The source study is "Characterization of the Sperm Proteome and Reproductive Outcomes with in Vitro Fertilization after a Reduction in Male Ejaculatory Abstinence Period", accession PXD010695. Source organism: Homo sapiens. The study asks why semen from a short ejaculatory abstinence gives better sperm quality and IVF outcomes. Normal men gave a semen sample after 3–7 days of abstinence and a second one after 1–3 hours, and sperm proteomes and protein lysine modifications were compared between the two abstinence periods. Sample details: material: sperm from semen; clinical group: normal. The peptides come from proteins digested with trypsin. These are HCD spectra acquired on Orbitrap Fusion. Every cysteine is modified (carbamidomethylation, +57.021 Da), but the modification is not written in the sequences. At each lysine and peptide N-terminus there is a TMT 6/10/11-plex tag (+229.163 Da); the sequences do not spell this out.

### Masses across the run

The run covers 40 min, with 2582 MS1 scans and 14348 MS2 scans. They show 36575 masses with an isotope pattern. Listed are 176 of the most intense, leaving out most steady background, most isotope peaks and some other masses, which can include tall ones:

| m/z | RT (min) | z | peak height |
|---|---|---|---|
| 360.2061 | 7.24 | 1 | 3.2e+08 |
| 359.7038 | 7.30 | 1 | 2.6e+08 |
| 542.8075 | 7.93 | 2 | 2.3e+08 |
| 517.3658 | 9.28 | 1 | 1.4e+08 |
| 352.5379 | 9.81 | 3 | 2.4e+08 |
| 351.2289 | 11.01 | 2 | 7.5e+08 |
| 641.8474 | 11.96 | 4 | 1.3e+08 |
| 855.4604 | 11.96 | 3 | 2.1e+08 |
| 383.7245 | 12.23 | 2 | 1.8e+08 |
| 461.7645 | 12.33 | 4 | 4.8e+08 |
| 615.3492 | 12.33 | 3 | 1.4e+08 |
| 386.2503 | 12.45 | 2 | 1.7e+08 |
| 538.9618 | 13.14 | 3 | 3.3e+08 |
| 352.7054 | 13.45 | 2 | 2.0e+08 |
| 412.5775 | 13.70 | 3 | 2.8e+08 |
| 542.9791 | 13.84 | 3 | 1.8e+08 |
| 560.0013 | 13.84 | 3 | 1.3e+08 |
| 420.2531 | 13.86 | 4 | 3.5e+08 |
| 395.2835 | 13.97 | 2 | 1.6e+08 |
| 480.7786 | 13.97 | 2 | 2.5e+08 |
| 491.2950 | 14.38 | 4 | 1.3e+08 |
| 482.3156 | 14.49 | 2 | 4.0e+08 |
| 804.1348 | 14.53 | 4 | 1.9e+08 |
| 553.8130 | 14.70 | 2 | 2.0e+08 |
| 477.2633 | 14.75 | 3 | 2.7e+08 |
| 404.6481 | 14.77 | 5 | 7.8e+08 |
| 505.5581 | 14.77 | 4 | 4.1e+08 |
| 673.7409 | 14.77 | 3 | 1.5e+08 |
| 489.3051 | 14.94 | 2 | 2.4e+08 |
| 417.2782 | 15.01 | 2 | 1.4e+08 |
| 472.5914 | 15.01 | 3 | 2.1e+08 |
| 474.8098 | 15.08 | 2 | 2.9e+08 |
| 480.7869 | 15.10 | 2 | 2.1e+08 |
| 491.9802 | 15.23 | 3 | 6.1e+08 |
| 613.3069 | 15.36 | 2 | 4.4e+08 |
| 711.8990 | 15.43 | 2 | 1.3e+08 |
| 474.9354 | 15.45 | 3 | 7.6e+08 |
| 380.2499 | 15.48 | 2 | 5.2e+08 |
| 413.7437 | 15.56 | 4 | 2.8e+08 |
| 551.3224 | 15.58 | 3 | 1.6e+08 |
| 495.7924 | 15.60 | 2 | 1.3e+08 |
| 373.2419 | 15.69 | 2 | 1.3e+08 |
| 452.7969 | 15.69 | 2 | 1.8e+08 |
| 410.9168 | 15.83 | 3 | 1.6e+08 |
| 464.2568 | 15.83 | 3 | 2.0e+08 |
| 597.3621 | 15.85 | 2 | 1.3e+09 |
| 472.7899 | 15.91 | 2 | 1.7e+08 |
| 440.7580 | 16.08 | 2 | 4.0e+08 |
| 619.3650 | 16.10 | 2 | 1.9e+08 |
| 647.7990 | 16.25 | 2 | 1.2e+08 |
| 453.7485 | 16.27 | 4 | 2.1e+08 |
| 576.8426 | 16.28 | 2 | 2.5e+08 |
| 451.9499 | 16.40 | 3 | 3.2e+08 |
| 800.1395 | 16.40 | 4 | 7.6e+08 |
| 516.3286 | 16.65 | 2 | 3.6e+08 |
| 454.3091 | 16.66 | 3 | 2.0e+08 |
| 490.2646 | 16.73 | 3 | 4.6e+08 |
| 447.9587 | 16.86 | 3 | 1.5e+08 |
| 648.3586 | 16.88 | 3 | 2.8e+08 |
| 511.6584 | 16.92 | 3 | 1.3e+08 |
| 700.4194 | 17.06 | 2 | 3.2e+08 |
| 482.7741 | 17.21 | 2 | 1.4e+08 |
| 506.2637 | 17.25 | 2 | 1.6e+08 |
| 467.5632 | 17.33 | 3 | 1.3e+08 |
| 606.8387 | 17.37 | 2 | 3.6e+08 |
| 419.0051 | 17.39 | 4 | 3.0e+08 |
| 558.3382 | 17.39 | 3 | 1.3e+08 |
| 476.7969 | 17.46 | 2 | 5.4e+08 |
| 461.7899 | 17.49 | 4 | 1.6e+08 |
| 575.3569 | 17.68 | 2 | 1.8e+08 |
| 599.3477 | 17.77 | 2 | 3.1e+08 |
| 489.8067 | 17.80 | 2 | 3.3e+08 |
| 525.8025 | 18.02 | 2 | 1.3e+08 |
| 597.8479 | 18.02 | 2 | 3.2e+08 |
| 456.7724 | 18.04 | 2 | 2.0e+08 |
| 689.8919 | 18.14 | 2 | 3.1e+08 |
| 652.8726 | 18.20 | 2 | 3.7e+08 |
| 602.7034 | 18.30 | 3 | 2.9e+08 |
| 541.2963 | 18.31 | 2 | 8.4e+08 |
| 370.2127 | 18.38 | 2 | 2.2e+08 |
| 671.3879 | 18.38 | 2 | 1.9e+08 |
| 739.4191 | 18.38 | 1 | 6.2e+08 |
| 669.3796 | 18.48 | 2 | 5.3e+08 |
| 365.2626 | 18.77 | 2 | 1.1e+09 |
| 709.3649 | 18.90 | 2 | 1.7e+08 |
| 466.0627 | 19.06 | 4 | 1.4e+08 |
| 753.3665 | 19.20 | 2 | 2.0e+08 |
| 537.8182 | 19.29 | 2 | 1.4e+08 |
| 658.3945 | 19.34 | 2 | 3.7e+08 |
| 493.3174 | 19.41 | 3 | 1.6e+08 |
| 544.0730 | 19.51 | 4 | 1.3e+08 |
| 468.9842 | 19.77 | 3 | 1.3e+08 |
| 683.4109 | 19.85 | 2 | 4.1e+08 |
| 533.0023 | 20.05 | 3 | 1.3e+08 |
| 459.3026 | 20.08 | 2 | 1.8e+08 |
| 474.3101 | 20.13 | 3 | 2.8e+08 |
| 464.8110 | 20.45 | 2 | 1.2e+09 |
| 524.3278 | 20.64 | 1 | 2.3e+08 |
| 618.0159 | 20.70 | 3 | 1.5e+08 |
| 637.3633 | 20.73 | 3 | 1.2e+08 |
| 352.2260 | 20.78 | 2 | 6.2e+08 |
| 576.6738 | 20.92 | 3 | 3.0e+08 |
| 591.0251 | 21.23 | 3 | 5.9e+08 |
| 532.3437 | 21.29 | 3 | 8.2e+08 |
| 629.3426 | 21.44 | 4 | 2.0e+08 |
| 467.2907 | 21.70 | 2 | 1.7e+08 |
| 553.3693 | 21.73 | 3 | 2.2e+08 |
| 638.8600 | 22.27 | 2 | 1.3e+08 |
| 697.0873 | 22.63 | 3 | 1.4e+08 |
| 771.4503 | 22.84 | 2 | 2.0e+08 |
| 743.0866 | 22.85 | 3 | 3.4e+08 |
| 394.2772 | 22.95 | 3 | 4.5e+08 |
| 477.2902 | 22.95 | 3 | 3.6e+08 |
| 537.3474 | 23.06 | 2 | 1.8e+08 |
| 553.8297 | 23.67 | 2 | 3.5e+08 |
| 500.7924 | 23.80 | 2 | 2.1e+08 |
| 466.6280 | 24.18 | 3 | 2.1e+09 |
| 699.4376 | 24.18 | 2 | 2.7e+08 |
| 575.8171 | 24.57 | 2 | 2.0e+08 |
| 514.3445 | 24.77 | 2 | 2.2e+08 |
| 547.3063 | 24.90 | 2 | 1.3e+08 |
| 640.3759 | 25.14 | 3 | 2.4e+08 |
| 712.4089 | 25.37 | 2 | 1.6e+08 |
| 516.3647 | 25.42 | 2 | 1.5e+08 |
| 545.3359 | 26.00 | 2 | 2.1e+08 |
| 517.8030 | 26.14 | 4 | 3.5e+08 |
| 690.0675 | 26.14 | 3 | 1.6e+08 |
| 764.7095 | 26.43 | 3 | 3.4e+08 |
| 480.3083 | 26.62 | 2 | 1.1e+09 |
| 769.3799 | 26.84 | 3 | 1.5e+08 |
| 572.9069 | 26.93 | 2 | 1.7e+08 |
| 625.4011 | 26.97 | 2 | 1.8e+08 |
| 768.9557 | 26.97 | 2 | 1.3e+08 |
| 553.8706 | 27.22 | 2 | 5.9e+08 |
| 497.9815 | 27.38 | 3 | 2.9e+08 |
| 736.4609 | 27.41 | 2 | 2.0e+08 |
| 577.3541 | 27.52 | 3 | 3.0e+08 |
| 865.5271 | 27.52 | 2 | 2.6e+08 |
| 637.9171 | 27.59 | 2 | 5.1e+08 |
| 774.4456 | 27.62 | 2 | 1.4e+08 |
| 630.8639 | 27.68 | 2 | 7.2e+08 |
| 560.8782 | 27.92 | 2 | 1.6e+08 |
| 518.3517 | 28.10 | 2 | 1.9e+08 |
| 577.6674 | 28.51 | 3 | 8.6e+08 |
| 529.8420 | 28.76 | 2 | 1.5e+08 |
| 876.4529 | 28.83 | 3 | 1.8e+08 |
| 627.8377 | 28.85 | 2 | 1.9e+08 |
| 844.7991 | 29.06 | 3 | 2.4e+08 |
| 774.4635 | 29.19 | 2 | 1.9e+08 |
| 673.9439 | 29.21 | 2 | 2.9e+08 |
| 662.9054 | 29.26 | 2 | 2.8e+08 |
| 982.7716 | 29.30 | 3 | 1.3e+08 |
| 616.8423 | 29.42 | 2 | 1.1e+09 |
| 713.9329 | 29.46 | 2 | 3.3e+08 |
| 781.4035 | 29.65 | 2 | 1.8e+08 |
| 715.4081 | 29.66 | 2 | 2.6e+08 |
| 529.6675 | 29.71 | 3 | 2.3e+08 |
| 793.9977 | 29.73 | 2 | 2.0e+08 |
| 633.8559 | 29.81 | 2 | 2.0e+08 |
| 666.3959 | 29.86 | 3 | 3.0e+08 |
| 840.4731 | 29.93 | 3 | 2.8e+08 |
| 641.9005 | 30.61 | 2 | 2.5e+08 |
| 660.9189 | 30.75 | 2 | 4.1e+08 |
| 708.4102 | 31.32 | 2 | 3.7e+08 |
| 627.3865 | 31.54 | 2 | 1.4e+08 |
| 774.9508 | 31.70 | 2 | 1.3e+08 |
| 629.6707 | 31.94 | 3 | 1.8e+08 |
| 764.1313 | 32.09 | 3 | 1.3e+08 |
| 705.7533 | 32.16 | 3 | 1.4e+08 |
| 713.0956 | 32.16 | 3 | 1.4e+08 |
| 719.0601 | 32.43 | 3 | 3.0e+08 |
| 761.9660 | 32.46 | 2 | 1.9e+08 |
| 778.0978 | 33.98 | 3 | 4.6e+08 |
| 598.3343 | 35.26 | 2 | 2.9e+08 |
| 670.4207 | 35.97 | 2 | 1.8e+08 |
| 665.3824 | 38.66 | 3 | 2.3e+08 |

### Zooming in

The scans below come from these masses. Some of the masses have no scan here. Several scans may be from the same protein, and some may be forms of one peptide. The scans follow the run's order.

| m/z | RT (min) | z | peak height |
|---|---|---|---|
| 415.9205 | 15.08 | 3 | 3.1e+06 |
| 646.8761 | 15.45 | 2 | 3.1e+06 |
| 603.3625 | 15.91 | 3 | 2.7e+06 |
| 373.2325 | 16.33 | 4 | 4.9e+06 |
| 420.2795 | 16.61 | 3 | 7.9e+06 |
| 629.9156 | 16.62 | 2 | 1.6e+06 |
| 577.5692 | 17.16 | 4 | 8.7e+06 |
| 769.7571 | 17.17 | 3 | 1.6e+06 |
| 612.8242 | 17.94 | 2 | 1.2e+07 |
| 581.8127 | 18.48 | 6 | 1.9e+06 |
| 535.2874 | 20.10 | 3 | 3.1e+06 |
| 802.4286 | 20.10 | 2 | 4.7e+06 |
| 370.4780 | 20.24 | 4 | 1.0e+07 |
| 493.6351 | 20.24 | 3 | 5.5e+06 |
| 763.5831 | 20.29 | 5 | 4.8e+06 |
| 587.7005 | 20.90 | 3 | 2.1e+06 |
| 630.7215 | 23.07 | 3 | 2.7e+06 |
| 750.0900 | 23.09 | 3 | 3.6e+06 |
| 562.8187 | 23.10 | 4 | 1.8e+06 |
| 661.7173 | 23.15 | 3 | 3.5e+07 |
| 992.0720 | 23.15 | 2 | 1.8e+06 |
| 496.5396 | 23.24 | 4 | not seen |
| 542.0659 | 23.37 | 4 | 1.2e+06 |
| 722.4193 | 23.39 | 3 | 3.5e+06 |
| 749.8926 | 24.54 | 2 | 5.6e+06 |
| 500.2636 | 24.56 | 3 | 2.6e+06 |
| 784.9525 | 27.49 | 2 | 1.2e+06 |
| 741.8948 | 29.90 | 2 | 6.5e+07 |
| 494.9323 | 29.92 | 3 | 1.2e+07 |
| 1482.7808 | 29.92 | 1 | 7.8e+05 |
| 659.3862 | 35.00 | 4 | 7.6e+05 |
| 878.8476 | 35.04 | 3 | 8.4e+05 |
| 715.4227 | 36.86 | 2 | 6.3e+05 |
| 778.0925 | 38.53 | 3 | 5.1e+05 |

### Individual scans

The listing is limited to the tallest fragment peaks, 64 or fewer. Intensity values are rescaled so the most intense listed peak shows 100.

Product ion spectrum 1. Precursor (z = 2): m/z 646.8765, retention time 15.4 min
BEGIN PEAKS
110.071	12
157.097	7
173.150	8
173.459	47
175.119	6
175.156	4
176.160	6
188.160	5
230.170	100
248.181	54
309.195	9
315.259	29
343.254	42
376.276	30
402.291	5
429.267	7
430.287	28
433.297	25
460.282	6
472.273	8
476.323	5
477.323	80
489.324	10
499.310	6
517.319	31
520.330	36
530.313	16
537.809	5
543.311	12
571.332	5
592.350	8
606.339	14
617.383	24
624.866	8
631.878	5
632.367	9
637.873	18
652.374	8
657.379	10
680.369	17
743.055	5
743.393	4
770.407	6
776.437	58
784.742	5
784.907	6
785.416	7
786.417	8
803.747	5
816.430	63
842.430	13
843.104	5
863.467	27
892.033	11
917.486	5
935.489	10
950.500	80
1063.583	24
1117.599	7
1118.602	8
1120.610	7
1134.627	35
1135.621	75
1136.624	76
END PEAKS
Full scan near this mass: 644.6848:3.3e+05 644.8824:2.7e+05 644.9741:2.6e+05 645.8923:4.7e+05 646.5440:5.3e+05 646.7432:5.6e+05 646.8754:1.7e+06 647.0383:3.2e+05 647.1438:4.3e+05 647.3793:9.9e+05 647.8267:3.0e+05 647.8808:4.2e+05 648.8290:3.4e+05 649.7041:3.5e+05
Proposed peptide: ISSPSDTK (prob. 0.85); alternatively LSSPSDTK (prob. 0.15)
Source protein: Fibrous sheath-interacting protein 2 (FSIP2, Q5CZC0) (or a close relative)
Annotated peaks under the best match:
230.170  cleaved tag
477.323  y2
950.500  y7
816.430  b6
776.437  y5
343.254  b1
517.319  b3
376.276  y1
315.259  a1
430.287  b2
863.467  y6
637.873  precursor-H2O²⁺
489.324  a3
592.350  y3
499.310  b3-H2O
402.291  a2
917.486  b7

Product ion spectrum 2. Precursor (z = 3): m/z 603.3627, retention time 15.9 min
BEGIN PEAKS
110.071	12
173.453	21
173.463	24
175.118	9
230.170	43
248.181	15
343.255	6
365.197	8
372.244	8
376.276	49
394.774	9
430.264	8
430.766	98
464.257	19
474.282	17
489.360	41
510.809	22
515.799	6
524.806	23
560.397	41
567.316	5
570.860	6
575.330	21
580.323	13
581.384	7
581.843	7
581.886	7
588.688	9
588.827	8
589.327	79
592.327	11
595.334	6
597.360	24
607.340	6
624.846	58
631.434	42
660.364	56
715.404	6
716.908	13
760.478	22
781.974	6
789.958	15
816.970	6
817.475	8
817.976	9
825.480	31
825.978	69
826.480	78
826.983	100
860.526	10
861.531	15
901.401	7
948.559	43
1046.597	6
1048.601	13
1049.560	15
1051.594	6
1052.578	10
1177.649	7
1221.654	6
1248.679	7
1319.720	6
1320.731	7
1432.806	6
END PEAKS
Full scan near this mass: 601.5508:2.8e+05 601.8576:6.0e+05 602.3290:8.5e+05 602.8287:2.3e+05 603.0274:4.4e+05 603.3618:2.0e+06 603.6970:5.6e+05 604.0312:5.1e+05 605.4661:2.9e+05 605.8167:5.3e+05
Proposed peptide: KASDSTEAALK (prob. 0.99)
Source protein: Fibrous sheath-interacting protein 2 (FSIP2, Q5CZC0)
Annotated peaks:
430.766  b4²⁺
589.327  b7²⁺
624.846  b8²⁺
660.364  b9²⁺
376.276  y1
230.170  cleaved tag
948.559  y7
631.434  y4
560.397  y3
489.360  y2
597.360  precursor-H2O³⁺
524.806  b6²⁺
760.478  y5
474.282  b5²⁺
861.531  y6
580.323  b7-H2O²⁺
716.908  b10²⁺
1048.601  b6
860.526  b4
1177.649  b7
1248.679  b8
1320.731  b9 13C
515.799  b6-H2O²⁺
1221.654  y10
1432.806  b10
1319.720  b9

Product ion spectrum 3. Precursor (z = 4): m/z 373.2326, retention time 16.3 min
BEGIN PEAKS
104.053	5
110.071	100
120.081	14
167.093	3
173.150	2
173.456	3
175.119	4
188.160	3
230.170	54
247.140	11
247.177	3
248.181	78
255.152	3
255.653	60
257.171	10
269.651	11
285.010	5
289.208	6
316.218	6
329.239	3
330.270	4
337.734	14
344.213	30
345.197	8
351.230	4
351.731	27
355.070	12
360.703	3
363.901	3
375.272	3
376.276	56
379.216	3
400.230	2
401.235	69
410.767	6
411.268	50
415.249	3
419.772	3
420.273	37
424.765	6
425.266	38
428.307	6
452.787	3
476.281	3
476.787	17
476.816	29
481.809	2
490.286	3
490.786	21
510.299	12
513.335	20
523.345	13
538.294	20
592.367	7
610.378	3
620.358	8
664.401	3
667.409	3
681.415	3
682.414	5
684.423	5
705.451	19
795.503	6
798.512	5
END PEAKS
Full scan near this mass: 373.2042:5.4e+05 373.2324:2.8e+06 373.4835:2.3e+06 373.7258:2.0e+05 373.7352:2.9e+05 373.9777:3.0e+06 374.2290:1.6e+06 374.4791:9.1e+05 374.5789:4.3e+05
Proposed peptide: unassigned

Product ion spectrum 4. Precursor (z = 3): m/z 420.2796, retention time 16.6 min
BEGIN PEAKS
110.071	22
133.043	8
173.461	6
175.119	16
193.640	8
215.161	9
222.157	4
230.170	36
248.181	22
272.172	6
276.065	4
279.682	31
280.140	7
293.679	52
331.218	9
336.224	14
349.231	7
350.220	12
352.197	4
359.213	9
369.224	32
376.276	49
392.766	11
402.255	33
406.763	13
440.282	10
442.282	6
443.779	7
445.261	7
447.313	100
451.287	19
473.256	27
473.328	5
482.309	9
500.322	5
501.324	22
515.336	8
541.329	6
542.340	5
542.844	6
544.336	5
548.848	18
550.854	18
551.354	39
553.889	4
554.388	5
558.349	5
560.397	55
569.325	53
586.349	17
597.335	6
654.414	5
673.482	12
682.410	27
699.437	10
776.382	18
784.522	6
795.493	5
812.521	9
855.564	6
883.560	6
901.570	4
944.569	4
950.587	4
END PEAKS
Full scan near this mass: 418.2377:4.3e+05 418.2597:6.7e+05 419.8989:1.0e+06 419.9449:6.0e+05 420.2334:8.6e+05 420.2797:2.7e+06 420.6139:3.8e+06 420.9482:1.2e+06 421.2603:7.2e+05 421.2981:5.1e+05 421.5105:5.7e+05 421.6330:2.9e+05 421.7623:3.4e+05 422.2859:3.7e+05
Proposed peptide: RAEILAK (prob. 0.99)
Source protein: Delta-1-pyrroline-5-carboxylate dehydrogenase, mitochondrial (ALDH4A1, P30038)
Annotated peaks:
447.313  y2
560.397  y3
569.325  b3-NH3
293.679  b3²⁺
376.276  y1
230.170  cleaved tag
682.410  b4-NH3
586.349  b3
406.763  b5²⁺
673.482  y4
350.220  b4²⁺
699.437  b4
440.282  b2-NH3
812.521  b5
193.640  b1²⁺
883.560  b6
784.522  a5
442.282  b6²⁺
855.564  a6
795.493  b5-NH3

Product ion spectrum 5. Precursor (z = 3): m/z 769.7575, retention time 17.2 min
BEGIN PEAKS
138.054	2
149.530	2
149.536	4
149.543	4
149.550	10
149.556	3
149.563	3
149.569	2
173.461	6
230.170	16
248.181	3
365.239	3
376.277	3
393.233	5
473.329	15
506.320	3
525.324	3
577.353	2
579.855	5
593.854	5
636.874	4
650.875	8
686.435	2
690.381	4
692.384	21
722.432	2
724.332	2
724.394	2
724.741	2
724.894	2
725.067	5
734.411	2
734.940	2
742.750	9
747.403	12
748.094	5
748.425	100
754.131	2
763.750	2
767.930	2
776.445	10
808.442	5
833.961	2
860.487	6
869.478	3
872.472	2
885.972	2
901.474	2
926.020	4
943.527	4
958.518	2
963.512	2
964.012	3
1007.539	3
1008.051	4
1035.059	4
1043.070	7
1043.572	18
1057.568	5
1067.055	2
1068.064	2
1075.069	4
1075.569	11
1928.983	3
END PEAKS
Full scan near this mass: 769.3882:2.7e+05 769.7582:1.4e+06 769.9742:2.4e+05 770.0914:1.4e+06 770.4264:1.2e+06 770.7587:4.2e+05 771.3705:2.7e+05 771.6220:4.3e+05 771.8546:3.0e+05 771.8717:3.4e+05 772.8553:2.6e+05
Proposed peptide: YIADKHNM[+15.9949]LGGCPK (prob. 0.99)
Source protein: Glutathione S-transferase class-mu 26 kDa isozyme (P08515, Schistosoma japonicum)
Annotated peaks:
748.425  precursor-CH4SO³⁺
692.384  b4
230.170  cleaved tag
473.329  y2
747.403  y5
776.445  y10-CH4SO²⁺
650.875  b7²⁺
860.487  y6
808.442  y10²⁺
393.233  b1
593.854  b6²⁺
1057.568  y8-CH4SO
943.527  y7-CH4SO
690.381  y4
506.320  b2
869.478  y12-CH4SO²⁺
376.277  y1
525.324  b5²⁺
365.239  a1
724.894  b8²⁺ 13C
577.353  b3
763.750  precursor-H2O³⁺
724.394  b8²⁺
901.474  y12²⁺

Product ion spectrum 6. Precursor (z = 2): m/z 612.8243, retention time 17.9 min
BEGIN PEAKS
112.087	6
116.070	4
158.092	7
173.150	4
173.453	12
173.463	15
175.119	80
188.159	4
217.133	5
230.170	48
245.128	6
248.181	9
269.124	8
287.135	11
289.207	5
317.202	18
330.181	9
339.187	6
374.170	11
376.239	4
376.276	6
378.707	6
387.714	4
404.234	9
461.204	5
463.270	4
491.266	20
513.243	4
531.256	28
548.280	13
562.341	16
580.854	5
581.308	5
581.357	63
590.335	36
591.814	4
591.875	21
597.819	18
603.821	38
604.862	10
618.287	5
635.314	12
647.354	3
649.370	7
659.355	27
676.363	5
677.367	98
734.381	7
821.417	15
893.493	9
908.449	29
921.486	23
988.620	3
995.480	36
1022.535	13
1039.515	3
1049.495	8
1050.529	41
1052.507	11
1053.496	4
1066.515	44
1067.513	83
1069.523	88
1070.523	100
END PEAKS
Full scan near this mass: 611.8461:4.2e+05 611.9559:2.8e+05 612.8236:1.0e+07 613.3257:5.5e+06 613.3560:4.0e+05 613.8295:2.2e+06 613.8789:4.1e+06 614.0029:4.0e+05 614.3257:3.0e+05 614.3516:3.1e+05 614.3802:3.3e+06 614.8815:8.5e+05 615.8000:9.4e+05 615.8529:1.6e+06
Proposed peptide: SSSVSPFER (prob. 0.99)
Source protein: Fibrous sheath-interacting protein 2 (FSIP2, Q5CZC0)
Annotated peaks:
677.367  b5
175.119  y1
230.170  cleaved tag
1050.529  b8
603.821  precursor-H2O²⁺
590.335  b4
908.449  y8
531.256  y4-NH3
659.355  b5-H2O
921.486  b7
491.266  b3
317.202  b1
562.341  a4
821.417  y7
548.280  y4
1022.535  a8
635.314  y5
287.135  y2-NH3
374.170  int PFE
893.493  a7
404.234  b2
158.092  y1-NH3
734.381  y6
649.370  a5
245.128  int PF
112.087  R-NH3 immonium
618.287  y5-NH3
289.207  a1
217.133  int PF-CO
461.204  int SPFE
376.239  a2
463.270  a3

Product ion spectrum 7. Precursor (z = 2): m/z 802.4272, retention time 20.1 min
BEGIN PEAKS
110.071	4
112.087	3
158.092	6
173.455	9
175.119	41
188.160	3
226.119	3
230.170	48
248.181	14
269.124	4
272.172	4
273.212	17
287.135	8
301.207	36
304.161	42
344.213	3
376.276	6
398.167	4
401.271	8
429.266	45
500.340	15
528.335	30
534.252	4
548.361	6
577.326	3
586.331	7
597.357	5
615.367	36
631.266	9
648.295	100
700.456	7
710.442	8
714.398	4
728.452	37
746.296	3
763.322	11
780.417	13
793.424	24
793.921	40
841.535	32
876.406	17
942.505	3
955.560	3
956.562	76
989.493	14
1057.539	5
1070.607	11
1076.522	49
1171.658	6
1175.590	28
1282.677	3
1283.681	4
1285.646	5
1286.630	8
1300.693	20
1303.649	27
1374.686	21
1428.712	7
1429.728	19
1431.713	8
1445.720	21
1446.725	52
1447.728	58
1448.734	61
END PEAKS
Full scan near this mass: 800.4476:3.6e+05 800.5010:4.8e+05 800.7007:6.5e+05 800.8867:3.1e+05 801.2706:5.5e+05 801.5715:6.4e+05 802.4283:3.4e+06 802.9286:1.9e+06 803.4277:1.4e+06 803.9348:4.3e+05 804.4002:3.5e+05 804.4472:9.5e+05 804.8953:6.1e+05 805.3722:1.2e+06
Proposed peptide: AQVSIIDNTEER (prob. 0.99)
Source protein: Fibrous sheath-interacting protein 2 (FSIP2, Q5CZC0)
Annotated peaks:
648.295  y5
956.562  b7
1076.522  y9
230.170  cleaved tag
429.266  b2
304.161  y2
175.119  y1
793.921  precursor-NH3²⁺
728.452  b5
615.367  b4
301.207  b1
841.535  b6
528.335  b3
1175.590  y10
1303.649  y11
793.424  precursor-H2O²⁺
1300.693  b10
1429.728  b11
273.212  a1
876.406  y7
500.340  a3
989.493  y8
1070.607  b8
763.322  y6
631.266  y5-NH3
1286.630  y11-NH3
710.442  b5-H2O
401.271  a2
287.135  y2-NH3
700.456  a5
158.092  y1-NH3
1171.658  b9
597.357  b4-H2O
1285.646  y11-H2O
1283.681  b10-H2O 13C
534.252  y4
112.087  R-NH3 immonium
746.296  y6-NH3
1282.677  b10-H2O

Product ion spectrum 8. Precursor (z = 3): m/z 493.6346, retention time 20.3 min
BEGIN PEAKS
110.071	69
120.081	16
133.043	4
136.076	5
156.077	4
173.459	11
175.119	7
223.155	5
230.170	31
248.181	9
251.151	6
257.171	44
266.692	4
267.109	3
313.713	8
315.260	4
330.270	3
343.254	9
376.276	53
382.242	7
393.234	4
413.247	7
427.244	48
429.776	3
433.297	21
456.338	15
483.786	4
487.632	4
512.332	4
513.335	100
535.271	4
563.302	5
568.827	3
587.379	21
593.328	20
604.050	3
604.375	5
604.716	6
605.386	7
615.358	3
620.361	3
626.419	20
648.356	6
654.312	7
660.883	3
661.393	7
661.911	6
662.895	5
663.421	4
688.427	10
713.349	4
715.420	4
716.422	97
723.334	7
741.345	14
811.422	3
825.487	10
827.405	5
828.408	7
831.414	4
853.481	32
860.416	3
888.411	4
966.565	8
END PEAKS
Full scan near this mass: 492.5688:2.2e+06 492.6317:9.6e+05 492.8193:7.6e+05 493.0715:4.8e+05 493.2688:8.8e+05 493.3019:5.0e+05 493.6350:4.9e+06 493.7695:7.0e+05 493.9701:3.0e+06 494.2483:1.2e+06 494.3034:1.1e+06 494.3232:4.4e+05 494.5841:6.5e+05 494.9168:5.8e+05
Proposed peptide: ILMEHIHK (prob. 0.99)
Source protein: Large ribosomal subunit protein eL19 (RPL19, P84098)
Annotated peaks:
513.335  y2
716.422  b4
110.071  H immonium
376.276  y1
427.244  b5²⁺
257.171  y2²⁺
853.481  b5
230.170  cleaved tag
587.379  b3
626.419  y3
456.338  b2
825.487  a5
688.427  a4
343.254  b1
966.565  b6
313.713  y3²⁺
382.242  y4²⁺
251.151  int HI
223.155  int HI-CO
483.786  b6²⁺
315.260  a1
487.632  precursor-H2O³⁺
568.827  y7²⁺
267.109  int EH

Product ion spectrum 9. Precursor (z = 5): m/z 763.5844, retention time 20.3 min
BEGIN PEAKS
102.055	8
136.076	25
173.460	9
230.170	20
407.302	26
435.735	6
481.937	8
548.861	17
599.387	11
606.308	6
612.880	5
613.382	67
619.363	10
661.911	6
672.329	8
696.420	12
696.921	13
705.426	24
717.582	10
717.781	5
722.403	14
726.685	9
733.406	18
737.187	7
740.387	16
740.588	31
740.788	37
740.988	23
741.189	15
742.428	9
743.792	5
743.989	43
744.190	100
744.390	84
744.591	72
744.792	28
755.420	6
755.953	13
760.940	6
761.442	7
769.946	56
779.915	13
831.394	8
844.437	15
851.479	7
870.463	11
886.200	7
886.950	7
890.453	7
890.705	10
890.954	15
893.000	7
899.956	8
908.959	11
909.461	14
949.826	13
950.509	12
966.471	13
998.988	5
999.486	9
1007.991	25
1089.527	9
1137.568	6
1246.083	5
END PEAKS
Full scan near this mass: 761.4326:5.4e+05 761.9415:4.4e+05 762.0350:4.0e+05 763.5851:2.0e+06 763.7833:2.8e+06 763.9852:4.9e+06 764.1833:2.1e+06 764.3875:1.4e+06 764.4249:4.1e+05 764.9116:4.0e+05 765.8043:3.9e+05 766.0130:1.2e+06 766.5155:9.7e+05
Proposed peptide: unassigned

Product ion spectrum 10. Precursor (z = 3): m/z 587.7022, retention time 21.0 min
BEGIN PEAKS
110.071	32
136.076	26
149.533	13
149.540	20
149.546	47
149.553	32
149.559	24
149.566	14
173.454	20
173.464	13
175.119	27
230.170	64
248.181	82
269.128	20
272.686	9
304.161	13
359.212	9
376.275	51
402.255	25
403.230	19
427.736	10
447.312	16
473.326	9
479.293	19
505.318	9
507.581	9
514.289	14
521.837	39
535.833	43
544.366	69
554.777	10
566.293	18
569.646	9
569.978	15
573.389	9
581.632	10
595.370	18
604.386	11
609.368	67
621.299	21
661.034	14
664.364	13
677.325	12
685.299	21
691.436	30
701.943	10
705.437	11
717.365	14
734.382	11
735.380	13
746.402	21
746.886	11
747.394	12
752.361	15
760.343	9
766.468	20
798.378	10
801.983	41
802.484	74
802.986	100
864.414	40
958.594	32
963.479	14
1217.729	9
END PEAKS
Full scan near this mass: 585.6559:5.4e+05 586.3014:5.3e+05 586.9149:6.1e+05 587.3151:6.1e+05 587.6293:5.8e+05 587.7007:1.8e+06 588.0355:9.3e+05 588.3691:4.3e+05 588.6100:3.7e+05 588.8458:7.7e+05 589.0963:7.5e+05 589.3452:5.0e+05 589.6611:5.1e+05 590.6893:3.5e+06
Proposed peptide: ESKPGIFPAK (prob. 0.99)
Source protein: Fibrous sheath-interacting protein 2 (FSIP2, Q5CZC0)
Annotated peaks:
544.366  y3
609.368  b7²⁺
230.170  cleaved tag
376.275  y1
535.833  b6²⁺
958.594  y7
691.436  y4
402.255  b3²⁺
479.293  b5²⁺
447.312  y2
701.943  y9²⁺
359.212  b1
272.686  y3²⁺
1217.729  b7

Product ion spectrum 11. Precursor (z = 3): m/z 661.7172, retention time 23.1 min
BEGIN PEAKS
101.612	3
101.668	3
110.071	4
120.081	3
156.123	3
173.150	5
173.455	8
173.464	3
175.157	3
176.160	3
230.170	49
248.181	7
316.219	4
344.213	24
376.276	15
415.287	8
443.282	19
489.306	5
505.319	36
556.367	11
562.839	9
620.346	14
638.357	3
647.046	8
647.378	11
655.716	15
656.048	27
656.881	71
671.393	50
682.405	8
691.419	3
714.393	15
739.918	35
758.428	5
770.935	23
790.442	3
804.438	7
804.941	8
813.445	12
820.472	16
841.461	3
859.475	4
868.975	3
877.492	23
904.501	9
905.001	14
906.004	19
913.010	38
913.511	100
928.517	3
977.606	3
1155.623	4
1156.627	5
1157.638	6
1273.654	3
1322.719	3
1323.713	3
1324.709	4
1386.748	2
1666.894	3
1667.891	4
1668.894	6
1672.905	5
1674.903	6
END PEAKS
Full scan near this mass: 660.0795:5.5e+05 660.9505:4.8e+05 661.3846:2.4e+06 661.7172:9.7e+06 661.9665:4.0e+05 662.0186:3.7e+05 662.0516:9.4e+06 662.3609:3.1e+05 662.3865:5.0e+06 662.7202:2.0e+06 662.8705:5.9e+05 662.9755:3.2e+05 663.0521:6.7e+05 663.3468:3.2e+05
Proposed peptide: NVLDSTFKDEK (prob. 0.99)
Source protein: Fibrous sheath-interacting protein 2 (FSIP2, Q5CZC0)
Annotated peaks:
656.881  y7²⁺
671.393  b4
230.170  cleaved tag
505.319  y2
739.918  b9²⁺
656.048  precursor-NH3³⁺
344.213  b1
770.935  y9²⁺
443.282  b2
820.472  y10²⁺
376.276  y1
655.716  precursor-H2O³⁺
714.393  y8²⁺
620.346  y3
556.367  b3
562.839  y5²⁺
804.941  b10²⁺ 13C
415.287  a2
682.405  b8²⁺
804.438  b10²⁺
489.306  y4²⁺
758.428  b5
316.219  a1
859.475  b6
977.606  y4
120.081  F immonium
841.461  b6-H2O

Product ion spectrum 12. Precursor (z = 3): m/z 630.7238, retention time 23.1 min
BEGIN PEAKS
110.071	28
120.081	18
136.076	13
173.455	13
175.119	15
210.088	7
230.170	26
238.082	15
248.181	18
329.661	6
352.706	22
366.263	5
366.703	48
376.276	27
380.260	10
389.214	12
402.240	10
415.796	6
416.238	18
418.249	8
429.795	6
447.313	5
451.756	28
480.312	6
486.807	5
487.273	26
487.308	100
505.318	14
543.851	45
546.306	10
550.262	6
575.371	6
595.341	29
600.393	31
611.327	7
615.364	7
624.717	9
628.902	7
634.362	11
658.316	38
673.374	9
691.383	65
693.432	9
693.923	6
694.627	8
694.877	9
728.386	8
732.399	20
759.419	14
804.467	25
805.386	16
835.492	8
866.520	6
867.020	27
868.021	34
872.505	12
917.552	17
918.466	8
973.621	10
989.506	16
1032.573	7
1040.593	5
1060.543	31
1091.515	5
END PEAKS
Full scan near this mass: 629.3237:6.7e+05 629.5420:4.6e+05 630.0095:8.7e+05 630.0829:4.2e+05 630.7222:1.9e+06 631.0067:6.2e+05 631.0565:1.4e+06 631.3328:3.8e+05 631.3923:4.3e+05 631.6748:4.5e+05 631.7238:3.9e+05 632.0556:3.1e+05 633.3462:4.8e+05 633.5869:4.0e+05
Proposed peptide: KATVN[+0.9840]LLGEEK (prob. 0.99)
Source protein: Receptor expression-enhancing protein 5 (REEP5, Q00765)
Annotated peaks:
487.308  b5²⁺
691.383  y4
543.851  b6²⁺
600.393  b7²⁺
376.276  y1
230.170  cleaved tag
804.467  y5
917.552  y6
505.318  y2
634.362  y3
380.260  b3²⁺
673.374  y4-H2O
624.717  precursor-H2O³⁺
628.902  b8²⁺
1032.573  y7
429.795  b4²⁺

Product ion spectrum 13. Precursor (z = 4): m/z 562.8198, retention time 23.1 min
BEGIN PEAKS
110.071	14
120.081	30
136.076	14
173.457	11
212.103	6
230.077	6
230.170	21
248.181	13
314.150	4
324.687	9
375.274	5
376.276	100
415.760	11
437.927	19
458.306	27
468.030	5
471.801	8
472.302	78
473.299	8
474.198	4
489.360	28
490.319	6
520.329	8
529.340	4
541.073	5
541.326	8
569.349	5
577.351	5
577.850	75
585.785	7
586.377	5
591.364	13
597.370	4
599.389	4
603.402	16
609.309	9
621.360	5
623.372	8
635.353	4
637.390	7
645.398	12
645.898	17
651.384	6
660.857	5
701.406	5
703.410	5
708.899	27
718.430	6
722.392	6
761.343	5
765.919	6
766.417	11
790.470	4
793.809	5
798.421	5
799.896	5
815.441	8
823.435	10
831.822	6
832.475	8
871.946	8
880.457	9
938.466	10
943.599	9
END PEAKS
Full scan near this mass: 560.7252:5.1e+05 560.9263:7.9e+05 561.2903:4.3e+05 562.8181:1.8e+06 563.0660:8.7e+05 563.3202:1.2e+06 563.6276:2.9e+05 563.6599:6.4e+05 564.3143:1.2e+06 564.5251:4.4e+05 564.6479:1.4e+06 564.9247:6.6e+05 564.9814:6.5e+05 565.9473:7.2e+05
Proposed peptide: KGEGLPNFDNN[+0.9840]NIK (prob. 0.98)
Source protein: DnaJ homolog subfamily B member 11 (DNAJB11, Q9UBS4)
Annotated peaks:
376.276  y1
472.302  b5²⁺
577.850  b7²⁺
120.081  F immonium
489.360  y2
708.899  b9²⁺
230.170  cleaved tag
603.402  y3
415.760  b4²⁺
823.435  b11²⁺
880.457  b12²⁺
943.599  b5
871.946  b12-NH3²⁺
815.441  y5-NH3
832.475  y5
212.103  int PN
651.384  b8²⁺
718.430  y4
765.919  b10²⁺
230.077  int DN
701.406  y4-NH3
586.377  y3-NH3
474.198  int PNFD

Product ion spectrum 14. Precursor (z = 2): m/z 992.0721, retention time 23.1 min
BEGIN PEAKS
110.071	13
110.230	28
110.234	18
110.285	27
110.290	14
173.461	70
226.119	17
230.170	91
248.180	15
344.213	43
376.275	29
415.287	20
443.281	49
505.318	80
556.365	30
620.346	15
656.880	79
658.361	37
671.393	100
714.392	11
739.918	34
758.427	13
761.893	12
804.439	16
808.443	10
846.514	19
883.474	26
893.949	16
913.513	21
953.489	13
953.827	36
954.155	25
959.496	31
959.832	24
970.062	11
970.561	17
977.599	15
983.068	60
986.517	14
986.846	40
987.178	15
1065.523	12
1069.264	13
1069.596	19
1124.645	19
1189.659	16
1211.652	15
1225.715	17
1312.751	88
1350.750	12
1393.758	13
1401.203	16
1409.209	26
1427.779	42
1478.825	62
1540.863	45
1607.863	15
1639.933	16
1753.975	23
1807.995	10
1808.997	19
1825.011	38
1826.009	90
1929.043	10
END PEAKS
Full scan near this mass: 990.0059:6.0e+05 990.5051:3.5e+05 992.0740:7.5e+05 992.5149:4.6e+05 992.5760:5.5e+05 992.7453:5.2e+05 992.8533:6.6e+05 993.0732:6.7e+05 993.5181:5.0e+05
The same neutral mass as scan 11, at another charge and at about the same time. Shared peaks include scan 11's b9²⁺, b10²⁺, y1, y2, y3, y4, y7²⁺ and y8²⁺.
Proposed peptide: NVLDSTFKDEK (prob. 0.99)
Source protein: Fibrous sheath-interacting protein 2 (FSIP2, Q5CZC0)
Annotated peaks:
671.393  b4
230.170  cleaved tag
1312.751  y7
505.318  y2
656.880  y7²⁺
1478.825  b9
983.068  precursor-H2O²⁺
443.281  b2
1540.863  y9
344.213  b1
1427.779  y8
739.918  b9²⁺
556.365  b3
376.275  y1
415.287  a2
1225.715  y6
1639.933  y10
804.439  b10²⁺
620.346  y3
977.599  y4
1607.863  b10
758.427  b5
714.392  y8²⁺

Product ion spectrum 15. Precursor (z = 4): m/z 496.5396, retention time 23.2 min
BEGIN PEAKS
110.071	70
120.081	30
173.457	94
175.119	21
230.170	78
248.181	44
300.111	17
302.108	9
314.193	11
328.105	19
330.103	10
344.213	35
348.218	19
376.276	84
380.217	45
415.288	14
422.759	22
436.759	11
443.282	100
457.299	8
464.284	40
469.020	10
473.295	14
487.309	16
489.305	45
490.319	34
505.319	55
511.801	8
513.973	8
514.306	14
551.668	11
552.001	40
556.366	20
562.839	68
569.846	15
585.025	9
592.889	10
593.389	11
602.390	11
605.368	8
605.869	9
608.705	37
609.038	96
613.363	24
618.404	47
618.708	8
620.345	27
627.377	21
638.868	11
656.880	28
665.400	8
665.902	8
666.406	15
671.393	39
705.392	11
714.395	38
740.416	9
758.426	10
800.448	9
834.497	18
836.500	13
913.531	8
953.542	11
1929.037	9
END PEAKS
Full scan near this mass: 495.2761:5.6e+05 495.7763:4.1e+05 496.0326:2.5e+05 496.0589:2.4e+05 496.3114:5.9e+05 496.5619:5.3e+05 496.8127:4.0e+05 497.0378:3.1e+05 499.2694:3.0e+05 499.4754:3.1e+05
Same neutral mass as scan 14, at another charge and at about the same time. The peaks in common include scan 14's b3, b4, b5, y1, y2, y3, y7²⁺ and y8²⁺.
Proposed peptide: NVLDSTFKDEK (prob. 0.99)
Source protein: Fibrous sheath-interacting protein 2 (FSIP2, Q5CZC0)
Annotated peaks:
443.282  b2
376.276  y1
230.170  cleaved tag
562.839  y5²⁺
505.319  y2
489.305  y4²⁺
671.393  b4
714.395  y8²⁺
344.213  b1
120.081  F immonium
656.880  y7²⁺
620.345  y3
613.363  y6²⁺
556.366  b3
487.309  y2-H2O
415.288  a2
705.392  y8-H2O²⁺
758.426  b5
740.416  b5-H2O

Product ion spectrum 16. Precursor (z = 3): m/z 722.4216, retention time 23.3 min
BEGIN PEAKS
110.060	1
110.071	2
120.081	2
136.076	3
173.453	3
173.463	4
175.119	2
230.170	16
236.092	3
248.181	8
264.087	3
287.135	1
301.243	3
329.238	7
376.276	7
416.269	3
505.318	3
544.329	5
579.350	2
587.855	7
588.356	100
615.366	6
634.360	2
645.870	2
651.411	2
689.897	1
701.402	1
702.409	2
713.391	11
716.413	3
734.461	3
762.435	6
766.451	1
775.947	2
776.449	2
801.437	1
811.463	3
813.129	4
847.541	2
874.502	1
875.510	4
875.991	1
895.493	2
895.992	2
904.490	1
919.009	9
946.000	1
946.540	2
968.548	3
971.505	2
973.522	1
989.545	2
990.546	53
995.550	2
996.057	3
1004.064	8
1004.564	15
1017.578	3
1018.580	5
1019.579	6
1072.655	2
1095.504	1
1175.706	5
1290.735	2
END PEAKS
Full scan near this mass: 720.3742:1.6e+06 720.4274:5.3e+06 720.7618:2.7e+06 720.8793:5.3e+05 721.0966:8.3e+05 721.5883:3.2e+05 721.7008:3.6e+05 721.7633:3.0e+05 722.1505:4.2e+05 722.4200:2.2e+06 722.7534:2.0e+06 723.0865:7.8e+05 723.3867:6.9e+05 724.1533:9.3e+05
Proposed peptide: VSQAFLDPSKEEK (prob. 0.99)
Source protein: Fibrous sheath-interacting protein 2 (FSIP2, Q5CZC0)
Annotated peaks:
588.356  y6²⁺
990.546  b7
230.170  cleaved tag
919.009  y12²⁺
376.276  y1
329.238  b1
762.435  b5
615.366  b4
1175.706  y6
544.329  b3
301.243  a1
716.413  precursor-H2O³⁺
505.318  y2
416.269  b2
811.463  y10²⁺
895.992  b12²⁺ 13C
645.870  y7²⁺
634.360  y3
776.449  y9²⁺ 13C
775.947  y9²⁺
702.409  y8²⁺
1290.735  y7
579.350  y6-H2O²⁺
895.493  b12²⁺
120.081  F immonium
973.522  b7-NH3
766.451  b10²⁺
287.135  int SQA

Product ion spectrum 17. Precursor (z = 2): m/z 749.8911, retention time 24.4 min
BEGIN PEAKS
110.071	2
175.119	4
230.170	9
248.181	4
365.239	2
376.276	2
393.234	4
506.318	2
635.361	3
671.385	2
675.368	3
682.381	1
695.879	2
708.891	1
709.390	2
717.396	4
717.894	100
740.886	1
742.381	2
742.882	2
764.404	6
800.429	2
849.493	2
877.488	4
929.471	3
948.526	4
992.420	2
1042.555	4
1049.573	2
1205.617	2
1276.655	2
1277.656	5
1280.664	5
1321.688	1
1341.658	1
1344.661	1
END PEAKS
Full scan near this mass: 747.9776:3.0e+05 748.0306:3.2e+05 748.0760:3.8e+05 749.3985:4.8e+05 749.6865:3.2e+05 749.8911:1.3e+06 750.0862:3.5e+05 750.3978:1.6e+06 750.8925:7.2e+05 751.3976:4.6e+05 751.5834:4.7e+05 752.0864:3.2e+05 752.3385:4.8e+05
Proposed peptide: YLEEIATQM[+15.9949]R (prob. 0.99)
Source protein: ATP-dependent 6-phosphofructokinase, platelet type (PFKP, Q01813)
Annotated peaks:
717.894  precursor-CH4SO²⁺
230.170  cleaved tag
764.404  b4
948.526  b6
1042.555  y9-CH4SO
877.488  b5
393.234  b1
175.119  y1
929.471  y8-CH4SO
635.361  b3
506.318  b2
365.239  a1
849.493  a5
800.429  y7-CH4SO
1049.573  b7
671.385  y6-CH4SO
740.886  precursor-H2O²⁺

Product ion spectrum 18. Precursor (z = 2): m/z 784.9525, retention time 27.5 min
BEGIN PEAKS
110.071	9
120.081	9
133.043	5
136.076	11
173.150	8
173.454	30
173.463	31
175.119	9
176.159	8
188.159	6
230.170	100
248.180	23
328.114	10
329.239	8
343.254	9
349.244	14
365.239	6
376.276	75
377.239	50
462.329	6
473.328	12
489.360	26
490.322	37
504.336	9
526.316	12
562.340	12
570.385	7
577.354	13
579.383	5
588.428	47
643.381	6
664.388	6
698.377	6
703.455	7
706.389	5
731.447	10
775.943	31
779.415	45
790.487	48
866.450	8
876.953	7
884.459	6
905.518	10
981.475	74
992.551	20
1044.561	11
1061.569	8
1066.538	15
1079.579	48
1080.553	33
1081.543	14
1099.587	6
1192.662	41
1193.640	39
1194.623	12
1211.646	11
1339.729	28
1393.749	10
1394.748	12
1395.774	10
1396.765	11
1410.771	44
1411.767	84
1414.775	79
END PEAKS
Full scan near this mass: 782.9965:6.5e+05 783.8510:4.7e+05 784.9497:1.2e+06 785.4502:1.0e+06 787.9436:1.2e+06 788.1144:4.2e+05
Proposed peptide: FLSSDSDVLK (prob. 0.99)
Source protein: Ankyrin and armadillo repeat-containing protein (ANKAR, Q7Z5J8)
Annotated peaks:
230.170  cleaved tag
376.276  y1
981.475  b7
377.239  b1
790.487  y5
1079.579  y8
588.428  y3
779.415  b5
1192.662  y9
490.322  b2
775.943  precursor-H2O²⁺
489.360  y2
992.551  y7
349.244  a1
577.354  b3
905.518  y6
120.081  F immonium
866.450  b6
1061.569  y8-H2O
703.455  y4
462.329  a2
664.388  b4

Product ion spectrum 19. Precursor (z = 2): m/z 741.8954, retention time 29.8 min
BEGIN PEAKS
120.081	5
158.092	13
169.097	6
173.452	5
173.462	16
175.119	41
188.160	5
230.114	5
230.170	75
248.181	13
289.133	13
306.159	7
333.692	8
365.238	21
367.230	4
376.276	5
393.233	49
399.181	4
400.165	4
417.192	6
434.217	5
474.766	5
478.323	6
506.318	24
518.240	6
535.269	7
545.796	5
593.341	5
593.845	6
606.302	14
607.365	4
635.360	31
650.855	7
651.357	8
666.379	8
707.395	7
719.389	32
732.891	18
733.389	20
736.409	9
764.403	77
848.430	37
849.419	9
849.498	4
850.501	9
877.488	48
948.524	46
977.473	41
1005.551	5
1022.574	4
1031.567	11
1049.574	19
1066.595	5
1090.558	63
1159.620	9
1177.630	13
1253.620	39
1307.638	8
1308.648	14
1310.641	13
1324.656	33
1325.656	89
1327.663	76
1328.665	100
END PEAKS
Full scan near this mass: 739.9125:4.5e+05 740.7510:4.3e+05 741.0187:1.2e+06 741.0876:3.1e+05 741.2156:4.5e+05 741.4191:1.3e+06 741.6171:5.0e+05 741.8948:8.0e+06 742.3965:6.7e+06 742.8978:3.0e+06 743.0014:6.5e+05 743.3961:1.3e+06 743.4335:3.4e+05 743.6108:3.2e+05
Against scan 17, the neutral mass is about 15.99 Da lighter. The peaks in common include scan 17's b1, b2, b3, b4, b5, b6, b7 and y1.
Proposed peptide: YLEEIATQMR (prob. 0.99)
Source protein: ATP-dependent 6-phosphofructokinase, platelet type (PFKP, Q01813)
Annotated peaks:
764.403  b4
230.170  cleaved tag
1090.558  y9
393.233  b1
877.488  b5
948.524  b6
977.473  y8
175.119  y1
848.430  y7
719.389  y6
635.360  b3
506.318  b2
365.238  a1
733.389  precursor-H2O²⁺ 13C
1049.574  b7
732.891  precursor-H2O²⁺
606.302  y5
289.133  y2-NH3
1177.630  b8
158.092  y1-NH3
1031.567  b7-H2O
1159.620  b8-H2O
736.409  a4
535.269  y4
306.159  y2
518.240  y4-NH3
478.323  a2
417.192  y3-NH3
230.114  int TQ
434.217  y3
607.365  a3

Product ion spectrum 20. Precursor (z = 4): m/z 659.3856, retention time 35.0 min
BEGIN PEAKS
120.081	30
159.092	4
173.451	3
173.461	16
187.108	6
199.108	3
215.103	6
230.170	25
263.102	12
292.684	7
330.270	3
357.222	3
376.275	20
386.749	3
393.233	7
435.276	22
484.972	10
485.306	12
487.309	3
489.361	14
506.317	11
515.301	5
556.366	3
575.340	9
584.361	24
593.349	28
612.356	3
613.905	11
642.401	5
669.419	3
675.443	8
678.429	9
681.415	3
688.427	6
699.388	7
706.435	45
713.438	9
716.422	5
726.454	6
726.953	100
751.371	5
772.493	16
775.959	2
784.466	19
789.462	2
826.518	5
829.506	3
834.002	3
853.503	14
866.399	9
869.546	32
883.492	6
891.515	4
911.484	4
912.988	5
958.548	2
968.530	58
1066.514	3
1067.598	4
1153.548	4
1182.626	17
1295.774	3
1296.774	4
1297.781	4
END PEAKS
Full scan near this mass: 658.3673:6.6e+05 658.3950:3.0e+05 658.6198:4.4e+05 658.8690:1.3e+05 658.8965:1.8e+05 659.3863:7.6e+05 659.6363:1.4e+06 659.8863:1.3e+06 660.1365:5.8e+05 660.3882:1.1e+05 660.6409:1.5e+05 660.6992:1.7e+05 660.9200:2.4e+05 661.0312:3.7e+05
Proposed peptide: YLSLFDVDPEKPPWLK (prob. 0.99)
Source protein: Fibrous sheath-interacting protein 2 (FSIP2, Q5CZC0)
Annotated peaks:
726.953  y8²⁺
968.530  b6
706.435  b4
869.546  y5
120.081  F immonium
593.349  b3
230.170  cleaved tag
584.361  int PEK
435.276  y5²⁺
376.275  y1
784.466  y9²⁺
1182.626  b8
772.493  y4
853.503  b5
489.361  y2
263.102  int FD
485.306  y8³⁺ 13C
506.317  b2
613.905  y6²⁺
484.972  y8³⁺
678.429  y7²⁺
575.340  b3-H2O
675.443  y3
699.388  int DPEK
393.233  b1
883.492  b11²⁺
688.427  b4-H2O
215.103  int DV
187.108  int DV-CO
1067.598  b7
891.515  y11²⁺
159.092  W immonium
386.749  y4²⁺
487.309  int EK
669.419  y7-H2O²⁺
834.002  y10²⁺
681.415  int PEKP
775.959  y9-NH3²⁺

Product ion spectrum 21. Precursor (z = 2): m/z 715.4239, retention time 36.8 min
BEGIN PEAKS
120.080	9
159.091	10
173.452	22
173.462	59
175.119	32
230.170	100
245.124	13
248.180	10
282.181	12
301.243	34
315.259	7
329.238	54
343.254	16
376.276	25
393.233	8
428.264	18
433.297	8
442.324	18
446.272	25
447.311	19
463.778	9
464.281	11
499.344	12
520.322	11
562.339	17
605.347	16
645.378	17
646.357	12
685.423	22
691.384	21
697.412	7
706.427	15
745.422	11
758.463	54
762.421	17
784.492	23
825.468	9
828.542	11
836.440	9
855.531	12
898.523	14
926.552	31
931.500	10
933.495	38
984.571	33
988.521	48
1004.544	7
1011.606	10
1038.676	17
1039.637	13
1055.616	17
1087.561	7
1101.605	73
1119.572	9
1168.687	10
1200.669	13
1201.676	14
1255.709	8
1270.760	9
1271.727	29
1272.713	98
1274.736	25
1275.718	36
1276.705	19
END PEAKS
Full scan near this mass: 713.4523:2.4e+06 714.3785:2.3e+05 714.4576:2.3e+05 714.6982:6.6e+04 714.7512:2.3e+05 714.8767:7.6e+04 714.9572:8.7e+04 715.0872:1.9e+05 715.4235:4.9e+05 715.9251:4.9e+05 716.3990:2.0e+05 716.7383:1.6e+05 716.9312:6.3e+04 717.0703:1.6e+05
Proposed peptide: VLGWVAEALSR (prob. 0.99)
Source protein: Transient receptor potential cation channel subfamily M member 4 (TRPM4, Q8TD43)
Annotated peaks:
230.170  cleaved tag
1101.605  y10
329.238  b1
988.521  y9
301.243  a1
984.571  b7
175.119  y1
446.272  y4
784.492  b5
685.423  b4
442.324  b2
428.264  y4-H2O
1055.616  b8
245.124  y2-NH3
499.344  b3
855.531  b6
646.357  y6
745.422  y7
159.091  W immonium
1168.687  b9
931.500  y8

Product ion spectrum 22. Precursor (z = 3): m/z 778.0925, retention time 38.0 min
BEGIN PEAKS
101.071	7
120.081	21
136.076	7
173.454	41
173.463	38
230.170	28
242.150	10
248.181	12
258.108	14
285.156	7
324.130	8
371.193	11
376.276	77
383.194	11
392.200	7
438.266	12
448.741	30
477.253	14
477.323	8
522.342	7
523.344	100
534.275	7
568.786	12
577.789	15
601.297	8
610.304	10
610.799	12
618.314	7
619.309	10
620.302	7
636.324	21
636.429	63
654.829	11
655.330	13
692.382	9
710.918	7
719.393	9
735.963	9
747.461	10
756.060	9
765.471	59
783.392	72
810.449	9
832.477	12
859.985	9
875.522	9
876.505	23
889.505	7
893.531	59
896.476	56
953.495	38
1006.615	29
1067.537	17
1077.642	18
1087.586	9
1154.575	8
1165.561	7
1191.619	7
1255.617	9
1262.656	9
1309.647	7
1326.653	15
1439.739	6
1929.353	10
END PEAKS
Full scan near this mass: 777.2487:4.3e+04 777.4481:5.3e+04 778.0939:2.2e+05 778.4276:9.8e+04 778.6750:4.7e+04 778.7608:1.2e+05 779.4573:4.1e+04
Proposed peptide: M[+15.9949]ASTFIGNSTAIQELFK (prob. 0.35); alternatively M[+15.9949]SATFIGNSTAIQELFK (prob. 0.30); alternatively MSSTFIGNSTAIQELFK (prob. 0.25)
Annotated peaks under the best match:
523.344  y2
376.276  y1
783.392  b5
636.429  y3
893.531  y5
765.471  y4
896.476  b6
953.495  b7
1006.615  y6
230.170  cleaved tag
876.505  y5-NH3
636.324  b4
120.081  F immonium
1077.642  y7
1067.537  b8
1326.653  b11
258.108  int QE
438.266  y5-H2O²⁺
832.477  b6-CH4SO
371.193  int IQE
747.461  y4-H2O
242.150  int IQ
719.393  b5-CH4SO
875.522  y5-H2O
1255.617  b10
1262.656  b11-CH4SO
1154.575  b9
618.314  b4-H2O
101.071  Q immonium
285.156  int IGN
1191.619  b10-CH4SO
1439.739  b12

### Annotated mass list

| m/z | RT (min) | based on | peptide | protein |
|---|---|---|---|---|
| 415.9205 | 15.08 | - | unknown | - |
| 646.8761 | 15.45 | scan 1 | ISSPSDTK | FSIP2 (or a close relative) |
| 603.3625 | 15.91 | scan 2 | KASDSTEAALK | FSIP2 |
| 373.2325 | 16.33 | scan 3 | unknown | - |
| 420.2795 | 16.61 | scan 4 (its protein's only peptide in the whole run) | RAEILAK | ALDH4A1 (rests on one peptide) |
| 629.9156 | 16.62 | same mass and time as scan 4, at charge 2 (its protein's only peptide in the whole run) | RAEILAK | ALDH4A1 (rests on one peptide) |
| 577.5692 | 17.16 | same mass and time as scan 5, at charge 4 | YIADKHNM[+15.9949]LGGCPK | Glutathione S-transferase class-mu 26 kDa isozyme (P08515) |
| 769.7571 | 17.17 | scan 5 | YIADKHNM[+15.9949]LGGCPK | Glutathione S-transferase class-mu 26 kDa isozyme (P08515) |
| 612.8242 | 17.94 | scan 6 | SSSVSPFER | FSIP2 |
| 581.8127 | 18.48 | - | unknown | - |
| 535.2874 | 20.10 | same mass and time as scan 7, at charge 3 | AQVSIIDNTEER | FSIP2 |
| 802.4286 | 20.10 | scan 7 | AQVSIIDNTEER | FSIP2 |
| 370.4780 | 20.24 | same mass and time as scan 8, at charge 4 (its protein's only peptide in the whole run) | ILMEHIHK | RPL19 (rests on one peptide) |
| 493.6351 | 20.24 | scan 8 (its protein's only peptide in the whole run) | ILMEHIHK | RPL19 (rests on one peptide) |
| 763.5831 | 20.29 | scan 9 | unknown | - |
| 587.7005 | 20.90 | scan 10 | ESKPGIFPAK | FSIP2 |
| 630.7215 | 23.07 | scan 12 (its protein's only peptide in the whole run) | KATVN[+0.9840]LLGEEK | REEP5 (rests on one peptide) |
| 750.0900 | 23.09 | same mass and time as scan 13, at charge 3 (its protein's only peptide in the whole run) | KGEGLPNFDNN[+0.9840]NIK | DNAJB11 (rests on one peptide) |
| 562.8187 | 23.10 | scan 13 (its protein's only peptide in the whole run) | KGEGLPNFDNN[+0.9840]NIK | DNAJB11 (rests on one peptide) |
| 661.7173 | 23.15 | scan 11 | NVLDSTFKDEK | FSIP2 |
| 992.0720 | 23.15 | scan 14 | NVLDSTFKDEK | FSIP2 |
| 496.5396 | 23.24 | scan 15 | NVLDSTFKDEK | FSIP2 |
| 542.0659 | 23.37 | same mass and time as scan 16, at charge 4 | VSQAFLDPSKEEK | FSIP2 |
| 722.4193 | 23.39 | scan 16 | VSQAFLDPSKEEK | FSIP2 |
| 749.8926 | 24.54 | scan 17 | YLEEIATQM[+15.9949]R | PFKP |
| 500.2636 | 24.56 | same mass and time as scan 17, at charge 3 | YLEEIATQM[+15.9949]R | PFKP |
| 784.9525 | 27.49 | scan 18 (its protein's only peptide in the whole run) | FLSSDSDVLK | ANKAR (rests on one peptide) |
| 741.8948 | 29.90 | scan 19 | YLEEIATQMR | PFKP |
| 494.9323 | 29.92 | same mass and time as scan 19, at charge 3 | YLEEIATQMR | PFKP |
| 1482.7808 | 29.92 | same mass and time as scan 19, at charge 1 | YLEEIATQMR | PFKP |
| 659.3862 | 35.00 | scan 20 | YLSLFDVDPEKPPWLK | FSIP2 |
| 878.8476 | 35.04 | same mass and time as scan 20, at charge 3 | YLSLFDVDPEKPPWLK | FSIP2 |
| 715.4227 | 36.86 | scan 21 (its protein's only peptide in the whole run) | VLGWVAEALSR | TRPM4 (rests on one peptide) |
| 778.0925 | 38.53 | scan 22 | M[+15.9949]ASTFIGNSTAIQELFK (only a guess) | - |

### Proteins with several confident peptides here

- Scans 1, 2, 6, 7, 10, 11, 14, 15, 16 and 20: 8 peptides of Fibrous sheath-interacting protein 2 (FSIP2, Q5CZC0). These scans cover residues 438-450, 962-969, 1014-1024, 1232-1247, 3276-3286, 3938-3946, 4672-4683 and 5776-5785 of its 6907 residues. 1 of the peptides could also come from a close relative.